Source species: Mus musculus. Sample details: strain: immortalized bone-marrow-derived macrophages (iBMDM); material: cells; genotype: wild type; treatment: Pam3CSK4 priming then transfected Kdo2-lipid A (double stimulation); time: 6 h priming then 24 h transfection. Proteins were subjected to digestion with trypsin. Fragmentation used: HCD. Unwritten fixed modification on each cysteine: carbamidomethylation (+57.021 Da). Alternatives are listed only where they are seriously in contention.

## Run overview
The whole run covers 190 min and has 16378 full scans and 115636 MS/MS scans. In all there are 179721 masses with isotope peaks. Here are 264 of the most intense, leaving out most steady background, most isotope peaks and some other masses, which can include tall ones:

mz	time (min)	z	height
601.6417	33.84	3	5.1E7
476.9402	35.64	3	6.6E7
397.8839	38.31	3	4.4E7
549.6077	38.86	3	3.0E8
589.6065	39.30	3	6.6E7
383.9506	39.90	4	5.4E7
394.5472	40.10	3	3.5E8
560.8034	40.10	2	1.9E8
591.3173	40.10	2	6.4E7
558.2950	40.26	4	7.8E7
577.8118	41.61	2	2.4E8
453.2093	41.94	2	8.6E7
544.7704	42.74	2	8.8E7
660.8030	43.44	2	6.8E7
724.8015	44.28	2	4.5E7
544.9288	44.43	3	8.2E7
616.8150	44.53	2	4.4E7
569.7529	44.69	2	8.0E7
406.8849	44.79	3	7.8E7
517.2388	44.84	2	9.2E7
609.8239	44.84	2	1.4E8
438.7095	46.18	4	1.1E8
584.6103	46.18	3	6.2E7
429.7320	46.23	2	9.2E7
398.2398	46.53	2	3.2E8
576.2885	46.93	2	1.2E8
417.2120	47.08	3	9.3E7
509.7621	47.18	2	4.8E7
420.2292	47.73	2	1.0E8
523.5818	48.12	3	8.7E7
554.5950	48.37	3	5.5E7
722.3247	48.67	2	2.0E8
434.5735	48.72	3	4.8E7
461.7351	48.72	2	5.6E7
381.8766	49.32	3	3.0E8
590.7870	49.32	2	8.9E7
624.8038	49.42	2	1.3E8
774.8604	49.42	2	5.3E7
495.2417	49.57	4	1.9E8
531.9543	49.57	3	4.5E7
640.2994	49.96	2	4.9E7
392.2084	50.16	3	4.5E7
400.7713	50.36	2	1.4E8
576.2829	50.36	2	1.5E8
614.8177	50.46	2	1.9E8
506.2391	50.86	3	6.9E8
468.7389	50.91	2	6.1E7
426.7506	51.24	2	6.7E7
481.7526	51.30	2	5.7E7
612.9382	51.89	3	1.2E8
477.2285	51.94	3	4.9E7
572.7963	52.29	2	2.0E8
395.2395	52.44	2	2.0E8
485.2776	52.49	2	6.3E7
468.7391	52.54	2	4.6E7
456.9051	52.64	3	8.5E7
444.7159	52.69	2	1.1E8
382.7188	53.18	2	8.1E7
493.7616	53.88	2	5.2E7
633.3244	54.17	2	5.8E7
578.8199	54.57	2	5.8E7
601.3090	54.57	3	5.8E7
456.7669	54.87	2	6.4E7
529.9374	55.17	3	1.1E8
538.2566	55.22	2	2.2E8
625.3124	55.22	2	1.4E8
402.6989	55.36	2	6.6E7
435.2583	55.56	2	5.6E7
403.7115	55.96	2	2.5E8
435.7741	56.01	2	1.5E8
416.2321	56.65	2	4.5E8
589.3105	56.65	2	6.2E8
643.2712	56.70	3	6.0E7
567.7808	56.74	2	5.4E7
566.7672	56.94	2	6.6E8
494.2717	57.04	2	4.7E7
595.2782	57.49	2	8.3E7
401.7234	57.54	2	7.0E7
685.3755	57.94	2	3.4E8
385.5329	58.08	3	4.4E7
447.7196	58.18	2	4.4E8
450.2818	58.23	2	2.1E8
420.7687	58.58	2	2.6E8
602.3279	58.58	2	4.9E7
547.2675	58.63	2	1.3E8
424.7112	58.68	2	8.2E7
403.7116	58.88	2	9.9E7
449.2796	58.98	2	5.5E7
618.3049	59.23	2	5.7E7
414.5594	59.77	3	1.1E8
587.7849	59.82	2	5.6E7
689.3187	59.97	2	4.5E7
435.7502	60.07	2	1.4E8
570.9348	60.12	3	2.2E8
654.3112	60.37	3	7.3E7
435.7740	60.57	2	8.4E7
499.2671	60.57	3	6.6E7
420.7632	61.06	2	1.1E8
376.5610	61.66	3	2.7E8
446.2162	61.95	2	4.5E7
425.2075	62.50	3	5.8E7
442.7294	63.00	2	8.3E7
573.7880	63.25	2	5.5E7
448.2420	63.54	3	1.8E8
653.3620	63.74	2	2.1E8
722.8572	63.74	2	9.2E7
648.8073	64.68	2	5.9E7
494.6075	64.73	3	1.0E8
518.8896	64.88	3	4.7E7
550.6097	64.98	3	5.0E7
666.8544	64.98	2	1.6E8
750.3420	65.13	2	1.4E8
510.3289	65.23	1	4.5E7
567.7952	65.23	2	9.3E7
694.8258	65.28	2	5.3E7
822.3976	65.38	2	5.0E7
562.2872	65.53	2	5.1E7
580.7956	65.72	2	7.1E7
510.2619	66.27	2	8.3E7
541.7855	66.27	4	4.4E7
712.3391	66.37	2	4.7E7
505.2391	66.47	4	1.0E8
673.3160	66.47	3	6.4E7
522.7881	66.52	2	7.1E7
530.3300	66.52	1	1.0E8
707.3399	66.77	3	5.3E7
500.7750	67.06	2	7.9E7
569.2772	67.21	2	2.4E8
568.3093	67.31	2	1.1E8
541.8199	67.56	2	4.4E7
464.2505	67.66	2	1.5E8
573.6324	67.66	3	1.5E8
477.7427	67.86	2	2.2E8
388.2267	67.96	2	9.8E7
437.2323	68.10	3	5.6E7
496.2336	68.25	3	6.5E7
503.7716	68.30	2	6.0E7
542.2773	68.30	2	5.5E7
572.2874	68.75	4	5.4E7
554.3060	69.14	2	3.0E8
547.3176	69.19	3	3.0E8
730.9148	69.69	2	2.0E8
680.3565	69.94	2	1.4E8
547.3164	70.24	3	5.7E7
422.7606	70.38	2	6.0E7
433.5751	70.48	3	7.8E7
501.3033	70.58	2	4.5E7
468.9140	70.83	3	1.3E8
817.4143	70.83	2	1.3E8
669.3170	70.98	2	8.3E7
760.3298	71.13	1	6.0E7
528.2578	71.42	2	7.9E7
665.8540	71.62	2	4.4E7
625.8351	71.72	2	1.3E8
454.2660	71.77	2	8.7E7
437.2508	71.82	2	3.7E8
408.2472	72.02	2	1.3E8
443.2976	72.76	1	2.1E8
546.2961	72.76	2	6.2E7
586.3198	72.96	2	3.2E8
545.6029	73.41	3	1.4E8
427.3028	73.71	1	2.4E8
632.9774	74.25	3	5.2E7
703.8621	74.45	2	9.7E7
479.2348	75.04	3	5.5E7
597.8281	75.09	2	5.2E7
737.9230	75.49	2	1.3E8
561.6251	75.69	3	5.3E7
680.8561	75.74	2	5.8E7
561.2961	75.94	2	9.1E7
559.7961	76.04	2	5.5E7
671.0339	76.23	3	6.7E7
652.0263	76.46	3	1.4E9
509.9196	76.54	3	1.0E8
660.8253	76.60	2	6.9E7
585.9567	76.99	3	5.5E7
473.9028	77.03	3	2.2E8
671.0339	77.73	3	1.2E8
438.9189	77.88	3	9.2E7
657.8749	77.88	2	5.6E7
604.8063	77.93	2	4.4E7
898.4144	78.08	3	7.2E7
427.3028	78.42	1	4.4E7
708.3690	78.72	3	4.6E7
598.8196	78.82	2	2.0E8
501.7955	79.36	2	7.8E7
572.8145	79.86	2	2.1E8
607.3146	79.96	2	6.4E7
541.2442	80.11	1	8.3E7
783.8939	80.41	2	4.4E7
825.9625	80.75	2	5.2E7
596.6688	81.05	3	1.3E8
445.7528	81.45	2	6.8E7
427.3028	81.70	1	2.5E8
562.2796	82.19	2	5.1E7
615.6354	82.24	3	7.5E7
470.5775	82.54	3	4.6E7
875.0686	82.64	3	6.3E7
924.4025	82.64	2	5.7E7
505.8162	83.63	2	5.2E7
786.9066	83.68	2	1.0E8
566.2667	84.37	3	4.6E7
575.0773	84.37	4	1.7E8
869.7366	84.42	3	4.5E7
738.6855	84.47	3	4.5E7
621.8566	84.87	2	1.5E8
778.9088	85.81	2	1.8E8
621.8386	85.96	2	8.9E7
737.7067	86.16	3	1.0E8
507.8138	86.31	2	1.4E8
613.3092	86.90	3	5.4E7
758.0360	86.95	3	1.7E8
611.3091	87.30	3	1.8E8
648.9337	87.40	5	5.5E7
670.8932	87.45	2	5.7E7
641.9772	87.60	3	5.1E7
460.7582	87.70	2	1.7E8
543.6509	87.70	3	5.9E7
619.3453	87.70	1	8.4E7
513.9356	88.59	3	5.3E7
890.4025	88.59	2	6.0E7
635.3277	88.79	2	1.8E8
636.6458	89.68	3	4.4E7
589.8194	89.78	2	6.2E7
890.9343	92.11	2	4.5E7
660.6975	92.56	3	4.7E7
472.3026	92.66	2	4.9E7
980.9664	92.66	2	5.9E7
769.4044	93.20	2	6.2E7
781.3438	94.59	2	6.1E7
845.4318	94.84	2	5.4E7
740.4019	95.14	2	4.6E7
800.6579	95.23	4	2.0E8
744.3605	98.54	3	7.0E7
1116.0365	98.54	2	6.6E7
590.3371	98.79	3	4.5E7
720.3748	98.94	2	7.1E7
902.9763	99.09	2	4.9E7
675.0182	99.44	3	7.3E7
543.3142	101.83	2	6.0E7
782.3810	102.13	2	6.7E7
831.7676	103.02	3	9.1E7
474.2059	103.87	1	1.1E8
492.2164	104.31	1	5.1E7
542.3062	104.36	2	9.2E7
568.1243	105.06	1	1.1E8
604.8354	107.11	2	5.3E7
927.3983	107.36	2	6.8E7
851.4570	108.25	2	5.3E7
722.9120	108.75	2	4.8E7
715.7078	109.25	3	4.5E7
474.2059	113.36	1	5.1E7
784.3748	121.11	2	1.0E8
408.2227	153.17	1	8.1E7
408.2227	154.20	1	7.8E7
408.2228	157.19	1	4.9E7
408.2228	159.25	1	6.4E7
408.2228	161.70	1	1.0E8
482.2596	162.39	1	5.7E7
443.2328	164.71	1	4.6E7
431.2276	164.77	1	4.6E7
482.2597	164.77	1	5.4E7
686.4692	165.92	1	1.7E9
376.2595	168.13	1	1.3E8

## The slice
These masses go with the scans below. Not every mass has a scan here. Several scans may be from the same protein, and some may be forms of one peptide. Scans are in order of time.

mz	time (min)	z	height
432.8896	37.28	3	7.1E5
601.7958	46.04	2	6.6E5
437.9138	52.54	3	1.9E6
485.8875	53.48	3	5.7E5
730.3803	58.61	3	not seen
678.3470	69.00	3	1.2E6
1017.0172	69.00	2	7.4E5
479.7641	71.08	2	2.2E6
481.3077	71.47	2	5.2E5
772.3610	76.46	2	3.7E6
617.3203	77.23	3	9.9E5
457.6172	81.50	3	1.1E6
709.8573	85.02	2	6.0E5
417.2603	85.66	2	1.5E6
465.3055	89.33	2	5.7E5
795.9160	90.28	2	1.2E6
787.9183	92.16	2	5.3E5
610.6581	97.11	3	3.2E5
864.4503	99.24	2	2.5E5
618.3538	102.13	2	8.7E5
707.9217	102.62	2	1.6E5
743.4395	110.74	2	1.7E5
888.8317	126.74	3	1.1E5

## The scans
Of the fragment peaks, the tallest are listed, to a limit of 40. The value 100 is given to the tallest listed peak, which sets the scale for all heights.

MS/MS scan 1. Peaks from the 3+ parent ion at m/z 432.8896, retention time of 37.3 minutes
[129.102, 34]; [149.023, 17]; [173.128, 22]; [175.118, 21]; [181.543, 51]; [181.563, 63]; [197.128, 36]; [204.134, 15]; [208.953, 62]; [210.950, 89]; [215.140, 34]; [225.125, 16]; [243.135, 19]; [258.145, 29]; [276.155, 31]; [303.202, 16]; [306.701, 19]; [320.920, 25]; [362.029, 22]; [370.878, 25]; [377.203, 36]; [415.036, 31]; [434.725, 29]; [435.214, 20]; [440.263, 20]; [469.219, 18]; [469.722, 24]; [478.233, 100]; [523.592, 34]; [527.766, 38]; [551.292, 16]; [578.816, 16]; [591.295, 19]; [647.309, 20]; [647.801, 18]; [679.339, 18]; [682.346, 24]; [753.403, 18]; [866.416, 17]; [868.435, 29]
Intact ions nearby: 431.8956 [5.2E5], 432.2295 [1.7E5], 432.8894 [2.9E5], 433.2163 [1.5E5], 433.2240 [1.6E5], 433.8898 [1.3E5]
First choice: none found

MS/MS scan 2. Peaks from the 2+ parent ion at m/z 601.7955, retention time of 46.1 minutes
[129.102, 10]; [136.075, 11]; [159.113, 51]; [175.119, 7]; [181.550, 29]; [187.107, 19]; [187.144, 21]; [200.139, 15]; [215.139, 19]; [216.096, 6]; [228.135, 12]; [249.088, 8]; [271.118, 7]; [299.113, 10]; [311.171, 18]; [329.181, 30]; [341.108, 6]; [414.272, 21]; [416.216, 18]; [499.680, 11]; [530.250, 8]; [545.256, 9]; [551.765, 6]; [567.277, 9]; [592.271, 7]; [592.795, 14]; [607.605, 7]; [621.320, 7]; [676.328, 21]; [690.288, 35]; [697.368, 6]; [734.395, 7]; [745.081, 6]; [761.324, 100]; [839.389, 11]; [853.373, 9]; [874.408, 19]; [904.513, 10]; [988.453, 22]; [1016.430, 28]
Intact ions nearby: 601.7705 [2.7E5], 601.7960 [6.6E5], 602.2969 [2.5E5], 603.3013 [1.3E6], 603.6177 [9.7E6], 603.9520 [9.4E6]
First choice: LTNIACNPGDK
Probability: 99%
Source protein: Pyrin and HIN domain-containing protein 1 (Pyhin1, Q8BV49) (or a close relative)
Marked peaks: 129.10 is y1-H2O, 187.14 is a2, 200.14 is internal-NI-CO, 215.14 is b2, 216.10 is internal-TN, 228.14 is internal-NI, 311.17 is b3-H2O, 329.18 is b3, 416.22 is y4, 545.26 is y10 2+, 592.80 is precursor-H2O 2+, 690.29 is y6, 761.32 is y7, 874.41 is y8, 988.45 is y9

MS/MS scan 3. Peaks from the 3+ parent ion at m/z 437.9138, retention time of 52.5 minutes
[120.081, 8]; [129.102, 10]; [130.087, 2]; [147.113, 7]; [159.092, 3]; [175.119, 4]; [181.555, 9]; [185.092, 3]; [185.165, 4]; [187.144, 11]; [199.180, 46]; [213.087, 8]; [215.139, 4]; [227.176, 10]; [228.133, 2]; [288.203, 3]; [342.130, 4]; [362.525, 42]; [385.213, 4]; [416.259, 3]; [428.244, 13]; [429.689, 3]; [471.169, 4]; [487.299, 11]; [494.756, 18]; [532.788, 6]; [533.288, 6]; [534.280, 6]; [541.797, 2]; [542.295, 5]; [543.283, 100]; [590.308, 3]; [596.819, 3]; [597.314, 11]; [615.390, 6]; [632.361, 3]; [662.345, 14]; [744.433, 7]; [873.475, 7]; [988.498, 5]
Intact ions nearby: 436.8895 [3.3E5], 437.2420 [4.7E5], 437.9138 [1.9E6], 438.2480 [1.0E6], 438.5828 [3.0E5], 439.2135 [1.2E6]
First choice: LIPDEEKAQLR
Probability: 99%
Source protein: Pyrin and HIN domain-containing protein 1 (Pyhin1, Q8BV49)
Marked peaks: 175.12 is y1, 185.09 is internal-PD-CO, 199.18 is a2, 213.09 is internal-PD, 227.18 is b2, 288.20 is y2, 342.13 is internal-PDE, 362.53 is y9 3+, 416.26 is y3, 471.17 is internal-PDEE, 487.30 is y4, 494.76 is y8 2+, 534.28 is y9-H2O 2+, 543.28 is y9 2+, 615.39 is y5, 744.43 is y6, 873.48 is y7, 988.50 is y8

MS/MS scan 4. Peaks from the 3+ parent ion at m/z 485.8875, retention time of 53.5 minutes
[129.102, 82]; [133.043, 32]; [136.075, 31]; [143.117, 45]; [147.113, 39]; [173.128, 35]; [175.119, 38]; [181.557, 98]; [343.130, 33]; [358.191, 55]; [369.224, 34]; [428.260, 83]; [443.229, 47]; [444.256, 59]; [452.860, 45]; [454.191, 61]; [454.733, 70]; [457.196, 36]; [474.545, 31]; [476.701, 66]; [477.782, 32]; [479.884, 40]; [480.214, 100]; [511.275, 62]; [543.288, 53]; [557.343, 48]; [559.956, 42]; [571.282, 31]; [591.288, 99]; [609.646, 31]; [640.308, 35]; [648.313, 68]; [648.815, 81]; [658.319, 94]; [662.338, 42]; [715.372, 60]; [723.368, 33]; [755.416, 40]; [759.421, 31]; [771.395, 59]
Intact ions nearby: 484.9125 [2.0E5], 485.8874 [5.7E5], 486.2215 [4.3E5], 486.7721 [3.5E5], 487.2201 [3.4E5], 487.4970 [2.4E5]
First choice: CNCIHIDDGPVR
Probability: 99%
Source protein: C-X-C motif chemokine 10 (Cxcl10, P17515)
Marked peaks: 133.04 is a1, 175.12 is y1, 343.13 is b5 2+, 428.26 is y4, 454.73 is y8 2+, 479.88 is precursor-H2O 3+, 480.21 is precursor-NH3 3+, 511.28 is y9 2+, 543.29 is y5, 591.29 is y10 2+, 640.31 is y6-H2O, 648.31 is y11 2+, 648.82 is y11 2+ iso1, 658.32 is y6, 771.40 is y7

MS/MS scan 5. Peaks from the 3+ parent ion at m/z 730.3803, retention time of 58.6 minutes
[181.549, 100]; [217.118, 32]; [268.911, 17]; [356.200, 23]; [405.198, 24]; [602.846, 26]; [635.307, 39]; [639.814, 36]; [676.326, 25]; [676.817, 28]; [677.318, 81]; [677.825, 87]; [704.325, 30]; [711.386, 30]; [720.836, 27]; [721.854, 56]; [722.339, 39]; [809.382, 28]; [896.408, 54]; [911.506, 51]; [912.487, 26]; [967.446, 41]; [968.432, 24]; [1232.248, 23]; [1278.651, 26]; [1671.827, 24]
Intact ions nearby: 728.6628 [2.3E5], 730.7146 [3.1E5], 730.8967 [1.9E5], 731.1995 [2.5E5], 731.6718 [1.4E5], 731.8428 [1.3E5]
First choice: RNQAIQISPTIASSSGQTSSR
Probability: 90%
Source protein: Pyrin and HIN domain-containing protein 1 (Pyhin1, Q8BV49) (or a close relative)
Marked peaks: 356.20 is b6 2+, 405.20 is y8 2+, 602.85 is b11-H2O 2+, 635.31 is y6, 639.81 is y13 2+, 704.33 is y7-H2O, 711.39 is b6, 722.34 is y7, 809.38 is y8, 896.41 is y9, 911.51 is b8, 967.45 is y10, 1278.65 is y13

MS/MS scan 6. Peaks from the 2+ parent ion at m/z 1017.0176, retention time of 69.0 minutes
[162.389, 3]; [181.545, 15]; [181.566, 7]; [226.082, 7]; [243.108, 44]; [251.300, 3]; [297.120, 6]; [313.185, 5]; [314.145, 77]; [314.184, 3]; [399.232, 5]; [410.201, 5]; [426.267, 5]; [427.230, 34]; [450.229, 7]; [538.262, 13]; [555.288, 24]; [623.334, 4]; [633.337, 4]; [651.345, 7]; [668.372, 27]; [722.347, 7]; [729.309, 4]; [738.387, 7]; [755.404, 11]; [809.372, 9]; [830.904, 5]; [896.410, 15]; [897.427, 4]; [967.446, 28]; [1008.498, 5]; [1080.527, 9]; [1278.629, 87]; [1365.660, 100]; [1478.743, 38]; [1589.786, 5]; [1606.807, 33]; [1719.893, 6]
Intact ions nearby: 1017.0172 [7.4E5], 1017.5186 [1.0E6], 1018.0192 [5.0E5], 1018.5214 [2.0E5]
Compared with scan 5, the neutral mass is about 156.10 Da lighter. Recurring here: scan 5's y7, y8, y9, y10 and y13. Moved by the same mass: scan 5's b6 to 555.29 (b5 here), b8 to 755.40 (b7 here).
First choice: NQAIQISPTIASSSGQTSSR
Probability: 99%
Source protein: Pyrin and HIN domain-containing protein 1 (Pyhin1, Q8BV49) (or a close relative)
Marked peaks: 226.08 is b2-NH3, 243.11 is b2, 297.12 is b3-NH3, 313.19 is internal-QAI, 314.15 is b3, 399.23 is a4, 410.20 is b4-NH3, 427.23 is b4, 450.23 is y4, 538.26 is b5-NH3, 555.29 is b5, 651.35 is b6-NH3, 668.37 is b6, 722.35 is y7, 755.40 is b7, 809.37 is y8, 896.41 is y9, 967.45 is y10, 1008.50 is precursor-NH3 2+, 1080.53 is y11, 1278.63 is y13, 1365.66 is y14, 1478.74 is y15, 1589.79 is y16-NH3, 1606.81 is y16, 1719.89 is y17

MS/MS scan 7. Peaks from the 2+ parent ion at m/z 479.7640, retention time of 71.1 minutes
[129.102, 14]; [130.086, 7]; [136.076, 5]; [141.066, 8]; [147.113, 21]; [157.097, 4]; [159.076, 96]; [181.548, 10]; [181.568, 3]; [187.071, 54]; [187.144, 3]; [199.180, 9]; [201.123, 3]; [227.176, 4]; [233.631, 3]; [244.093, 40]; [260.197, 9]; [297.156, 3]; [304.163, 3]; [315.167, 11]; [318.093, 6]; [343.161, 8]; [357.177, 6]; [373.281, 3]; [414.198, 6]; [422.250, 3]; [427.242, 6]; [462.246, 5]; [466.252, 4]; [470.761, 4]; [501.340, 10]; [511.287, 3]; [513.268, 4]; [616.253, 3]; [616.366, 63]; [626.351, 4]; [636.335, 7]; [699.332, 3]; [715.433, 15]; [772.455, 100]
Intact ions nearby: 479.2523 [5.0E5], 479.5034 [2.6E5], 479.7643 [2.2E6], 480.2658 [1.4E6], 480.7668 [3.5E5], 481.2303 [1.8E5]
First choice: DAGVDQLIK
Probability: 99%
Source protein: Pyrin and HIN domain-containing protein 1 (Pyhin1, Q8BV49)
Marked peaks: 129.10 is y1-H2O, 130.09 is y1-NH3, 147.11 is y1, 157.10 is internal-GV, 159.08 is a2, 187.07 is b2, 199.18 is internal-LI-CO, 227.18 is internal-LI, 244.09 is b3, 260.20 is y2, 315.17 is a4, 343.16 is b4, 357.18 is internal-DQL, 373.28 is y3, 422.25 is y8 2+, 470.76 is precursor-H2O 2+, 501.34 is y4, 616.37 is y5, 699.33 is b7, 715.43 is y6, 772.46 is y7

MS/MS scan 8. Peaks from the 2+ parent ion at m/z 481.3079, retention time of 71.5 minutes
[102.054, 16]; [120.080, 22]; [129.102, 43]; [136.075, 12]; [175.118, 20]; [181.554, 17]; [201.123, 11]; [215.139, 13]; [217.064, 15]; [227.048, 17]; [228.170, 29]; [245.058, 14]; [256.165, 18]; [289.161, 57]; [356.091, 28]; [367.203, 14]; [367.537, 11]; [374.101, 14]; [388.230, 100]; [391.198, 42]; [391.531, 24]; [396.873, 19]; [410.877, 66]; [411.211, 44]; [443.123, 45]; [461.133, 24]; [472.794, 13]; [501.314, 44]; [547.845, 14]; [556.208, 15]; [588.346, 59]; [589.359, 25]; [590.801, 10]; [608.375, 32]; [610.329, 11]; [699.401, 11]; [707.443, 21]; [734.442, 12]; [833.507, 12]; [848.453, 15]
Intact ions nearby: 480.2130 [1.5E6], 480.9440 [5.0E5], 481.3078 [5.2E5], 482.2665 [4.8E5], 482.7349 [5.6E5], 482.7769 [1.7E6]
First choice: KVVDFLLK
Probability: 20%
Lower-ranked matches: KVFDIVLK, probability 10%
The evidence is split between these peptides.
Marked peaks under the best match: 120.08 is Imm-F, 129.10 is y1-H2O, 228.17 is b2, 472.79 is precursor-NH3 2+, 734.44 is y6, 833.51 is y7

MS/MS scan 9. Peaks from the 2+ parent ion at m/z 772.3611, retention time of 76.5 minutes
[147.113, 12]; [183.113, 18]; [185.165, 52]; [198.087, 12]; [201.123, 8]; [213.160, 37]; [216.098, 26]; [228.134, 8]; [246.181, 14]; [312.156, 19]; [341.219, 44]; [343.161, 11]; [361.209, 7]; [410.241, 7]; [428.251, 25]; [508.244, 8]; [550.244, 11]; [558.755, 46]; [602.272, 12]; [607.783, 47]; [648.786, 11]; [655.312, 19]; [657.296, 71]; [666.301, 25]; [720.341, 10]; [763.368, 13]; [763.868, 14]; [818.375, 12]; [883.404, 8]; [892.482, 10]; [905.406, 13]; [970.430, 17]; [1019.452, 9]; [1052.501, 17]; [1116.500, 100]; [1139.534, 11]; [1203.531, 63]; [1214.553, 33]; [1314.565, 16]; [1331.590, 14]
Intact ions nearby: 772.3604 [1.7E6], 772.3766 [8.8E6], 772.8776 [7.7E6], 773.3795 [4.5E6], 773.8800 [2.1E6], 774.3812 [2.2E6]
First choice: VTEPFSYDVTEEK
Probability: 99%
Source protein: Pyrin and HIN domain-containing protein 1 (Pyhin1, Q8BV49)
Marked peaks: 147.11 is y1, 183.11 is b2-H2O, 201.12 is b2, 312.16 is b3-H2O, 607.78 is y10 2+, 720.34 is y6, 883.40 is y7, 970.43 is y8, 1139.53 is b10, 1214.55 is y10

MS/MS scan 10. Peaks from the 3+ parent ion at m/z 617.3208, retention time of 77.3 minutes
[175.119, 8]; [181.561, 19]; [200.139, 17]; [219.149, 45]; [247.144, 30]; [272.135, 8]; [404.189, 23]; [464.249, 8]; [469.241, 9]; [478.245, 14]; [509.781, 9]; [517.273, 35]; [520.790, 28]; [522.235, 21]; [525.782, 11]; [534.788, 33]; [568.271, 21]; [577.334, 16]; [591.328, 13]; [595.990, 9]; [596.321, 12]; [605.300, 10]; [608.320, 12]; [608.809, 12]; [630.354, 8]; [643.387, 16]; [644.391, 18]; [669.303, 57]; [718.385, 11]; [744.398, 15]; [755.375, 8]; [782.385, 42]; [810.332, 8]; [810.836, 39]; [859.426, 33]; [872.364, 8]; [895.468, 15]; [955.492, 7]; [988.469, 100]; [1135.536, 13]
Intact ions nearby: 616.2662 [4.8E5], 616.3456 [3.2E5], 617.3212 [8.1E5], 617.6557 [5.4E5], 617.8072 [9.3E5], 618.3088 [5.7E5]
First choice: DRPKEESLLLFEAM[Oxidation]R
Probability: 99%
Source protein: Glutamine--tRNA ligase (Qars1, Q8BML9)
Marked peaks: 175.12 is y1, 272.14 is b2, 469.24 is b8-H2O 2+, 478.25 is b8 2+, 522.24 is y4, 525.78 is b9-H2O 2+, 534.79 is b9 2+, 591.33 is b10 2+, 595.99 is precursor-CH4SO 3+, 596.32 is precursor-CH4SO 3+ iso1, 608.32 is b5-H2O, 669.30 is y5, 718.39 is y6-CH4SO, 755.38 is b6, 782.39 is y6, 895.47 is y7, 955.49 is b8

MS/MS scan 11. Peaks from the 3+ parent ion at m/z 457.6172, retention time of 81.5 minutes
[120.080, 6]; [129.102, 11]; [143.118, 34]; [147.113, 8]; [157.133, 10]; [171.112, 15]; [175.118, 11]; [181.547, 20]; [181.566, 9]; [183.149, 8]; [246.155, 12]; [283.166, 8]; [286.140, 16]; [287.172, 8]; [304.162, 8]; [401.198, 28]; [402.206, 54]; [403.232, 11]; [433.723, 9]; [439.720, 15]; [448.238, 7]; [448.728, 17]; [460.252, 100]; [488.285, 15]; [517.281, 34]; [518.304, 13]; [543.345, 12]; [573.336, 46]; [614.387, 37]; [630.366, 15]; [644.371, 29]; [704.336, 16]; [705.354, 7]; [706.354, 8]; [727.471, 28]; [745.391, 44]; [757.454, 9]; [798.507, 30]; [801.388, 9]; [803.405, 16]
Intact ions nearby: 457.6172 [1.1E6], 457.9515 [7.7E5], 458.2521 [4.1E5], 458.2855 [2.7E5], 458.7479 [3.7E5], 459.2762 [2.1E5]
First choice: KLSTIALALGVER
Probability: 99%
Source protein: Serine/threonine-protein phosphatase 2A 65 kDa regulatory subunit A alpha isoform (Ppp2r1a, Q76MZ3) (or a close relative)
Marked peaks: 143.12 is internal-LG-CO, 171.11 is internal-LG, 175.12 is y1, 286.14 is internal-GVE, 287.17 is y5 2+, 304.16 is y2, 403.23 is y3, 460.25 is y4, 543.35 is b5, 573.34 is y5, 614.39 is b6, 644.37 is y6, 727.47 is b7, 757.45 is y7, 798.51 is b8

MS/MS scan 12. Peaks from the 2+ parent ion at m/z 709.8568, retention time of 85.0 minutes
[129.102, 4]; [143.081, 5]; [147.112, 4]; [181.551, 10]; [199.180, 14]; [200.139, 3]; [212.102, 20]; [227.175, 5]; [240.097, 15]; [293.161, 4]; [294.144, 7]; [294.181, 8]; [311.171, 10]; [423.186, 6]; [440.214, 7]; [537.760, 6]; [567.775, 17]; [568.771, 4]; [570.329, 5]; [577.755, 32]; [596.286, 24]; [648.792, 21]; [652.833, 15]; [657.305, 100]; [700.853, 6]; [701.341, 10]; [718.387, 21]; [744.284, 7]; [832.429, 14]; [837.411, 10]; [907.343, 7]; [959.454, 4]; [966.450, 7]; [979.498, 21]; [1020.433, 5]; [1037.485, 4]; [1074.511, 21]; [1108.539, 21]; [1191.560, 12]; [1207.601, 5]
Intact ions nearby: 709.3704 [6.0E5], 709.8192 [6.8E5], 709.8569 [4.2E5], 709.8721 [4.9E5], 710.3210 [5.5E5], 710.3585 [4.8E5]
First choice: NPVEFNPEFVAR
Probability: 99%
Source protein: Multifunctional methyltransferase subunit TRM112-like protein (Trmt112, Q9DCG9)
Marked peaks: 212.10 is b2, 293.16 is b3-H2O, 294.14 is b3-NH3, 311.17 is b3, 423.19 is b4-NH3, 440.21 is b4, 652.83 is y11 2+, 700.85 is precursor-H2O 2+, 701.34 is precursor-NH3 2+, 718.39 is y6, 832.43 is y7, 979.50 is y8, 1108.54 is y9, 1207.60 is y10

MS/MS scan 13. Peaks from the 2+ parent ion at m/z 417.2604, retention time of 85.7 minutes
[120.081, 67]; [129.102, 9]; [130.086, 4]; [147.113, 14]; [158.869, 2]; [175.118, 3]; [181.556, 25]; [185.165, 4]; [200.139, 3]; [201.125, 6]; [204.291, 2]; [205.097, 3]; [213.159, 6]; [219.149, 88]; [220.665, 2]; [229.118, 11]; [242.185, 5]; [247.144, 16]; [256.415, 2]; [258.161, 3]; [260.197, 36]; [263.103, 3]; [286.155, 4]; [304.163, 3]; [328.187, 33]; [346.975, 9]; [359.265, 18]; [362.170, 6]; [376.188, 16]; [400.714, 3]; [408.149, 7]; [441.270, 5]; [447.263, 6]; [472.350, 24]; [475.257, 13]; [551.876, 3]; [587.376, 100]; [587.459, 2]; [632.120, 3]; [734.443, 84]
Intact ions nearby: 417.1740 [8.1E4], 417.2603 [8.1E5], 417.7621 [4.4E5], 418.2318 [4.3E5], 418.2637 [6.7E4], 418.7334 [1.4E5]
First choice: VFDIVLK
Probability: 99%
Source protein: Pyrin and HIN domain-containing protein 1 (Pyhin1, Q8BV49) (or a close relative)
Marked peaks: 120.08 is Imm-F, 129.10 is y1-H2O, 130.09 is y1-NH3, 147.11 is y1, 185.17 is internal-IV-CO, 201.13 is internal-DI-CO, 213.16 is internal-IV, 219.15 is a2, 229.12 is internal-DI, 242.19 is y2-H2O, 247.14 is b2, 260.20 is y2, 263.10 is internal-FD, 328.19 is internal-DIV, 359.27 is y3, 362.17 is b3, 376.19 is internal-FDI, 441.27 is internal-DIVL, 447.26 is a4, 472.35 is y4, 475.26 is b4, 587.38 is y5, 734.44 is y6

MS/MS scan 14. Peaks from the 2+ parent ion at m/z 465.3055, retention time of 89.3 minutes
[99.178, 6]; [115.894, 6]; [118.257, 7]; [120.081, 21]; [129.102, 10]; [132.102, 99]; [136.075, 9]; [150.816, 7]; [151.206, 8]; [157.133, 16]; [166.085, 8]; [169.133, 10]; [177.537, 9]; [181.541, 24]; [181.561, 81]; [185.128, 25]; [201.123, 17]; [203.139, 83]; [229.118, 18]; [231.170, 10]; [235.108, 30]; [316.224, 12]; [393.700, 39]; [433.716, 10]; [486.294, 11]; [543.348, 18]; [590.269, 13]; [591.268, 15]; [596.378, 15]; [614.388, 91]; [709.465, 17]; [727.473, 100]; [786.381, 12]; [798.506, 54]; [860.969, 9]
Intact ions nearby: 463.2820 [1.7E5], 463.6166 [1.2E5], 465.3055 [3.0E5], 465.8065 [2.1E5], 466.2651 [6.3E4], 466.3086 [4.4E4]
Against scan 11, this peptide measures about 441.23 Da lighter. Recurring here: scan 11's b5, b6, b7 and b8. Moved by the same mass: scan 11's y5 to 132.10 (y1 here), y6 to 203.14 (y2 here), y7 to 316.22 (y3 here).
First choice: KLSTIALAL
Probability: 98%
Source protein: Serine/threonine-protein phosphatase 2A 65 kDa regulatory subunit A alpha isoform (Ppp2r1a, Q76MZ3) (or a close relative)
Marked peaks: 132.10 is y1, 185.13 is y2-H2O, 201.12 is internal-LS, 203.14 is y2, 316.22 is y3, 543.35 is b5, 596.38 is b6-H2O, 614.39 is b6, 709.47 is b7-H2O, 727.47 is b7, 798.51 is b8

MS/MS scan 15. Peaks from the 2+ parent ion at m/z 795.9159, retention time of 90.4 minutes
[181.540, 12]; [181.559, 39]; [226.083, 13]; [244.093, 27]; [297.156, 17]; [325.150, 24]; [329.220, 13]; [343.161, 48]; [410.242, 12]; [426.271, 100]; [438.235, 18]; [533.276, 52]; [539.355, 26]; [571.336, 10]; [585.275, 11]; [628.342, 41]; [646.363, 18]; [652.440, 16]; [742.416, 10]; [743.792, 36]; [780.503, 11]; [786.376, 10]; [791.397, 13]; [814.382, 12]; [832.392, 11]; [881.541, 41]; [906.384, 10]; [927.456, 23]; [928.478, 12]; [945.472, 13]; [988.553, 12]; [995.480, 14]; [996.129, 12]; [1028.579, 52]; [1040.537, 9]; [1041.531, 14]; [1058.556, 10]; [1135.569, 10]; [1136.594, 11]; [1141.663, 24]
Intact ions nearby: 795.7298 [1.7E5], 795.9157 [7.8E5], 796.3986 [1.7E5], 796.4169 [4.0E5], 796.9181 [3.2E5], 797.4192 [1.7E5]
First choice: none found

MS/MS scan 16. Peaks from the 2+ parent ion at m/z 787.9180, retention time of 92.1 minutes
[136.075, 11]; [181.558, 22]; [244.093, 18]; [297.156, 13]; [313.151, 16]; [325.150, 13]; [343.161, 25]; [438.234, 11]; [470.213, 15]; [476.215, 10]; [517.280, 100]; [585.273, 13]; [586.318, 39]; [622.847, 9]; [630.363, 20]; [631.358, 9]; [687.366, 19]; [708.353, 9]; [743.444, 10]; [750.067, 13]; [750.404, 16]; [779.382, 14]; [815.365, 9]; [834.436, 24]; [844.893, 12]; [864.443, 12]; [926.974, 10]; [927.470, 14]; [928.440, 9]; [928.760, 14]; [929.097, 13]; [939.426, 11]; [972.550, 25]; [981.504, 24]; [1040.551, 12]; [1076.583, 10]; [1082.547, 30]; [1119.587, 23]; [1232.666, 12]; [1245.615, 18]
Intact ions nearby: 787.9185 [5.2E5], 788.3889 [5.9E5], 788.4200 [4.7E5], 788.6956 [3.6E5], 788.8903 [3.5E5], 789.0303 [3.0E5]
First choice: ENVIM[Oxidation]TQILPCIK
Probability: 99%
Source protein: Serine/threonine-protein phosphatase 2A 65 kDa regulatory subunit A alpha isoform (Ppp2r1a, Q76MZ3)
Marked peaks: 244.09 is b2, 325.15 is b3-H2O, 343.16 is b3, 438.23 is b4-H2O, 517.28 is y4, 585.27 is b5-H2O, 630.36 is y5, 743.44 is y6, 815.37 is b7-NH3, 928.44 is b8-NH3, 972.55 is y8, 1040.55 is b9-H2O, 1119.59 is y9, 1232.67 is y10

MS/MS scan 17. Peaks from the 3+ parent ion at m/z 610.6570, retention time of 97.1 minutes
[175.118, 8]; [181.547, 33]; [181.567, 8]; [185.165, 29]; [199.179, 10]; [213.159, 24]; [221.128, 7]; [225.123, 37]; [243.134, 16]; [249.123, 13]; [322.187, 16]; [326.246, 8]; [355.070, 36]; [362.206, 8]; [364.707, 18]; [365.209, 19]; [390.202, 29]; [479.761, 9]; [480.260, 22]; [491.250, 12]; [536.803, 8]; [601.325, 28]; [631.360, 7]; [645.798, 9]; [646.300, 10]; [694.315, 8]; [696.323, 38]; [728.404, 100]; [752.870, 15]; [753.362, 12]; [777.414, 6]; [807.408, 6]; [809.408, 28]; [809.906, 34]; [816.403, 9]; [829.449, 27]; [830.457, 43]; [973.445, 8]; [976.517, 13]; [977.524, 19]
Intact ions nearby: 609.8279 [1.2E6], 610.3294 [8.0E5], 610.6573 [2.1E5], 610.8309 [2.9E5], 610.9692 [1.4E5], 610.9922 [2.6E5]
First choice: IVLLTGLM[Oxidation]GINDHDFR
Probability: 90%
Source protein: Pyrin and HIN domain-containing protein 1 (Pyhin1, Q8BV49) (or a close relative)
Marked peaks: 175.12 is y1, 185.17 is a2, 213.16 is b2, 322.19 is y2, 326.25 is b3, 645.80 is y11 2+, 646.30 is y11 2+ iso1, 696.32 is y12 2+, 752.87 is y13 2+, 809.41 is y14 2+, 809.91 is y14 2+ iso1, 973.45 is y8

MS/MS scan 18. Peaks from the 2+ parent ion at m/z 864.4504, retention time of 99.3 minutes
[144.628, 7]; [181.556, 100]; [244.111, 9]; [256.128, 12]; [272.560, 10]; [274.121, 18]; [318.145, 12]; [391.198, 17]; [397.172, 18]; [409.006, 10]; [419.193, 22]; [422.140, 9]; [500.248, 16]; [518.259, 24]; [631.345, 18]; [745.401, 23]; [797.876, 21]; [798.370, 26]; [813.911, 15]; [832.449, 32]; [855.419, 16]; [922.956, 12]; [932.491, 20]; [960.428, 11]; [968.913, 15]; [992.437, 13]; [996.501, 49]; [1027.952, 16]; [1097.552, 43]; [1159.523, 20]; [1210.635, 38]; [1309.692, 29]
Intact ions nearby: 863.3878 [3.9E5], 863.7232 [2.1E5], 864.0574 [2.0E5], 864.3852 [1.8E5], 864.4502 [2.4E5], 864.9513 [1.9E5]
First choice: TPGYVITPYTM[Oxidation]DLLK
Probability: 90%
Source protein: Glutamine--tRNA ligase (Qars1, Q8BML9)
Marked peaks: 256.13 is b3, 318.15 is internal-PGY, 391.20 is a4, 419.19 is b4, 500.25 is b5-H2O, 518.26 is b5, 631.35 is b6, 813.91 is y14 2+, 832.45 is precursor-CH4SO 2+, 996.50 is y8, 1097.55 is y9, 1210.64 is y10, 1309.69 is y11

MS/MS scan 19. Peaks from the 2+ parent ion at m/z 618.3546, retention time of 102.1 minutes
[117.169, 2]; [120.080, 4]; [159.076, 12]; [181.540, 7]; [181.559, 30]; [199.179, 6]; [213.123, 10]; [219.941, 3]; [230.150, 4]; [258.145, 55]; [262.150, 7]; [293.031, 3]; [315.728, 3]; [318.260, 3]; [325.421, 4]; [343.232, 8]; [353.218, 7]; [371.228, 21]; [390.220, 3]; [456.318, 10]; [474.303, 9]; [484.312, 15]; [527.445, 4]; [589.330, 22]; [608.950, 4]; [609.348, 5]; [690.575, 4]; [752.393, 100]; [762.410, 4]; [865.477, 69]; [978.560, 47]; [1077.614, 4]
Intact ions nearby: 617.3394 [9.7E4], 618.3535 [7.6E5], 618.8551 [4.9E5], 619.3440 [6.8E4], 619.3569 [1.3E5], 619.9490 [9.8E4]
First choice: TGVLLYDLVSR
Probability: 99%
Source protein: Glutamine--tRNA ligase (Qars1, Q8BML9)
Marked peaks: 159.08 is b2, 230.15 is a3, 258.15 is b3, 262.15 is y2, 343.23 is a4, 353.22 is b4-H2O, 371.23 is b4, 456.32 is a5, 474.30 is y4, 484.31 is b5, 589.33 is y5, 609.35 is precursor-H2O 2+, 752.39 is y6, 865.48 is y7, 978.56 is y8

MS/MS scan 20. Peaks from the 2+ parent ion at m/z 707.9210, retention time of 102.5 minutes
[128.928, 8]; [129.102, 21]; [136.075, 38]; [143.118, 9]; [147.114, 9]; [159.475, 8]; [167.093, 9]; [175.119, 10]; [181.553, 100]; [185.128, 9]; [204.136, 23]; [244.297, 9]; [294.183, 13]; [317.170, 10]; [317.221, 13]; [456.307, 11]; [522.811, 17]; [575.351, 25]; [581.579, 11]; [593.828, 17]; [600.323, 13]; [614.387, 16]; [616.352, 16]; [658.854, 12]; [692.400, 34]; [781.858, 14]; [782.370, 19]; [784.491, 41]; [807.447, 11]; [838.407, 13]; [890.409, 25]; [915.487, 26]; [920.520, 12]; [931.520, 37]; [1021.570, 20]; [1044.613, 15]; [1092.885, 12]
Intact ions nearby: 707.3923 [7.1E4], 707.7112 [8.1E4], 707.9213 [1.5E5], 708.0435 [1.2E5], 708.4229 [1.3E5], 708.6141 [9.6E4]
First choice: LASVIM[Oxidation]GLSPILGK
Probability: 99%
Source protein: Serine/threonine-protein phosphatase 2A 65 kDa regulatory subunit A alpha isoform (Ppp2r1a, Q76MZ3)
Marked peaks: 129.10 is y1-H2O, 147.11 is y1, 185.13 is b2, 204.14 is y2, 317.22 is y3, 522.81 is y10 2+, 614.39 is y6, 784.49 is y8, 931.52 is y9, 1044.61 is y10

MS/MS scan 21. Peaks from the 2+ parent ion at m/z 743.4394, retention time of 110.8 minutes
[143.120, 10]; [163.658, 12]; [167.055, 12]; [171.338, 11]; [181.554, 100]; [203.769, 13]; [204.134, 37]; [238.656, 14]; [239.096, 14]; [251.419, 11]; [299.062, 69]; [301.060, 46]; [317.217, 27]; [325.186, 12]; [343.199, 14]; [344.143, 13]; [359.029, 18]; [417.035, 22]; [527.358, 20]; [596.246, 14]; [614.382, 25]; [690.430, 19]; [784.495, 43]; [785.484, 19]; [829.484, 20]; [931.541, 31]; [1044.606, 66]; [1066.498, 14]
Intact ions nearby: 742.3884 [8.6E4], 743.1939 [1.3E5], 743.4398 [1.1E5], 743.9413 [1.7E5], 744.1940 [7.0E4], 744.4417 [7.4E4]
Compared with scan 20, the neutral mass is about 71.04 Da heavier. Shared peaks include that scan's y2, y3, y6, y8, y9 and y10.
First choice: ALASVIM[Oxidation]GLSPILGK
Probability: 99%
Source protein: Serine/threonine-protein phosphatase 2A 65 kDa regulatory subunit A alpha isoform (Ppp2r1a, Q76MZ3)
Marked peaks: 204.13 is y2, 317.22 is y3, 325.19 is b4-H2O, 343.20 is b4, 527.36 is y5, 614.38 is y6, 784.50 is y8, 931.54 is y9, 1044.61 is y10

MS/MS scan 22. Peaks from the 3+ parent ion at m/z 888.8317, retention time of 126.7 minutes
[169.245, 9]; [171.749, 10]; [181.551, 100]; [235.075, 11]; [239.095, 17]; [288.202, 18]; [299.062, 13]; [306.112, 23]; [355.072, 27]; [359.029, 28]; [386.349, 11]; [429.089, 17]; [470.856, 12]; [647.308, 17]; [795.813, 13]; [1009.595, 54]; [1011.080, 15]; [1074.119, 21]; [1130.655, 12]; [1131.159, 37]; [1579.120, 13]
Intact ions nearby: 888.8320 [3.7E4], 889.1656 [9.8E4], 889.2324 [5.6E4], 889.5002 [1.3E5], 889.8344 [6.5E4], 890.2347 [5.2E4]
First choice: AM[Dioxidation]AVLEPLQVVITNFPAPKPLDIR
Probability: 40%
Source protein: Glutamine--tRNA ligase (Qars1, Q8BML9), if the peptide is right
Marked peaks: 235.08 is b2, 288.20 is y2, 306.11 is b3, 647.31 is b6, 1009.60 is y18 2+, 1074.12 is y19 2+, 1130.66 is y20 2+

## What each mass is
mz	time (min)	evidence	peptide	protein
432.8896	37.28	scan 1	unknown	-
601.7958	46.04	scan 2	LTNIACNPGDK	Pyhin1 (or a close relative)
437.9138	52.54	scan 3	LIPDEEKAQLR	Pyhin1
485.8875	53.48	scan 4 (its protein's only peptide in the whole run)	CNCIHIDDGPVR	Cxcl10 (rests on one peptide)
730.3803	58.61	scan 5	RNQAIQISPTIASSSGQTSSR	Pyhin1 (or a close relative)
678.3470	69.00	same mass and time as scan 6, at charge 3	NQAIQISPTIASSSGQTSSR	Pyhin1 (or a close relative)
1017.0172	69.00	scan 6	NQAIQISPTIASSSGQTSSR	Pyhin1 (or a close relative)
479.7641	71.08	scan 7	DAGVDQLIK	Pyhin1
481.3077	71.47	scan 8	KVVDFLLK (only a guess)	-
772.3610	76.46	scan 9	VTEPFSYDVTEEK	Pyhin1
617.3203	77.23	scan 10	DRPKEESLLLFEAM[Oxidation]R	Qars1
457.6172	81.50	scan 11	KLSTIALALGVER	Ppp2r1a (or a close relative)
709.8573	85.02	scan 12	NPVEFNPEFVAR	Trmt112
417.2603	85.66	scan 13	VFDIVLK	Pyhin1 (or a close relative)
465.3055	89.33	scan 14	KLSTIALAL	Ppp2r1a (or a close relative)
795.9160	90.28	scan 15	unknown	-
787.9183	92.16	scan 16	ENVIM[Oxidation]TQILPCIK	Ppp2r1a
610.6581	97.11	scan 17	IVLLTGLM[Oxidation]GINDHDFR	Pyhin1 (or a close relative)
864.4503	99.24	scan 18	TPGYVITPYTM[Oxidation]DLLK	Qars1
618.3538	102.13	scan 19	TGVLLYDLVSR	Qars1
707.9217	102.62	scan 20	LASVIM[Oxidation]GLSPILGK	Ppp2r1a
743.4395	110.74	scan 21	ALASVIM[Oxidation]GLSPILGK	Ppp2r1a
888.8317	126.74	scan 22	AM[Dioxidation]AVLEPLQVVITNFPAPKPLDIR (only a guess)	Qars1, if the peptide is right

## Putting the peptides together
- Scans 2, 3, 5, 6, 7, 9, 13 and 17: 8 peptides of Pyrin and HIN domain-containing protein 1 (Pyhin1, Q8BV49). These scans cover residues 8-23, 58-66, 145-165, 242-254, 271-277, 378-388 and 396-406 of its 420 residues. 5 of the peptides could also come from a close relative.
- Scans 10, 18 and 19: 3 peptides of Glutamine--tRNA ligase (Qars1, Q8BML9). These scans cover residues 52-62, 240-254 and 377-391 of its 775 residues. Scan 22 may belong here too.
- Scans 11, 14, 16, 20 and 21: 5 peptides of Serine/threonine-protein phosphatase 2A 65 kDa regulatory subunit A alpha isoform (Ppp2r1a, Q76MZ3). These scans cover residues 34-46, 319-331 and 344-358 of its 589 residues. 2 of the peptides could also come from a close relative.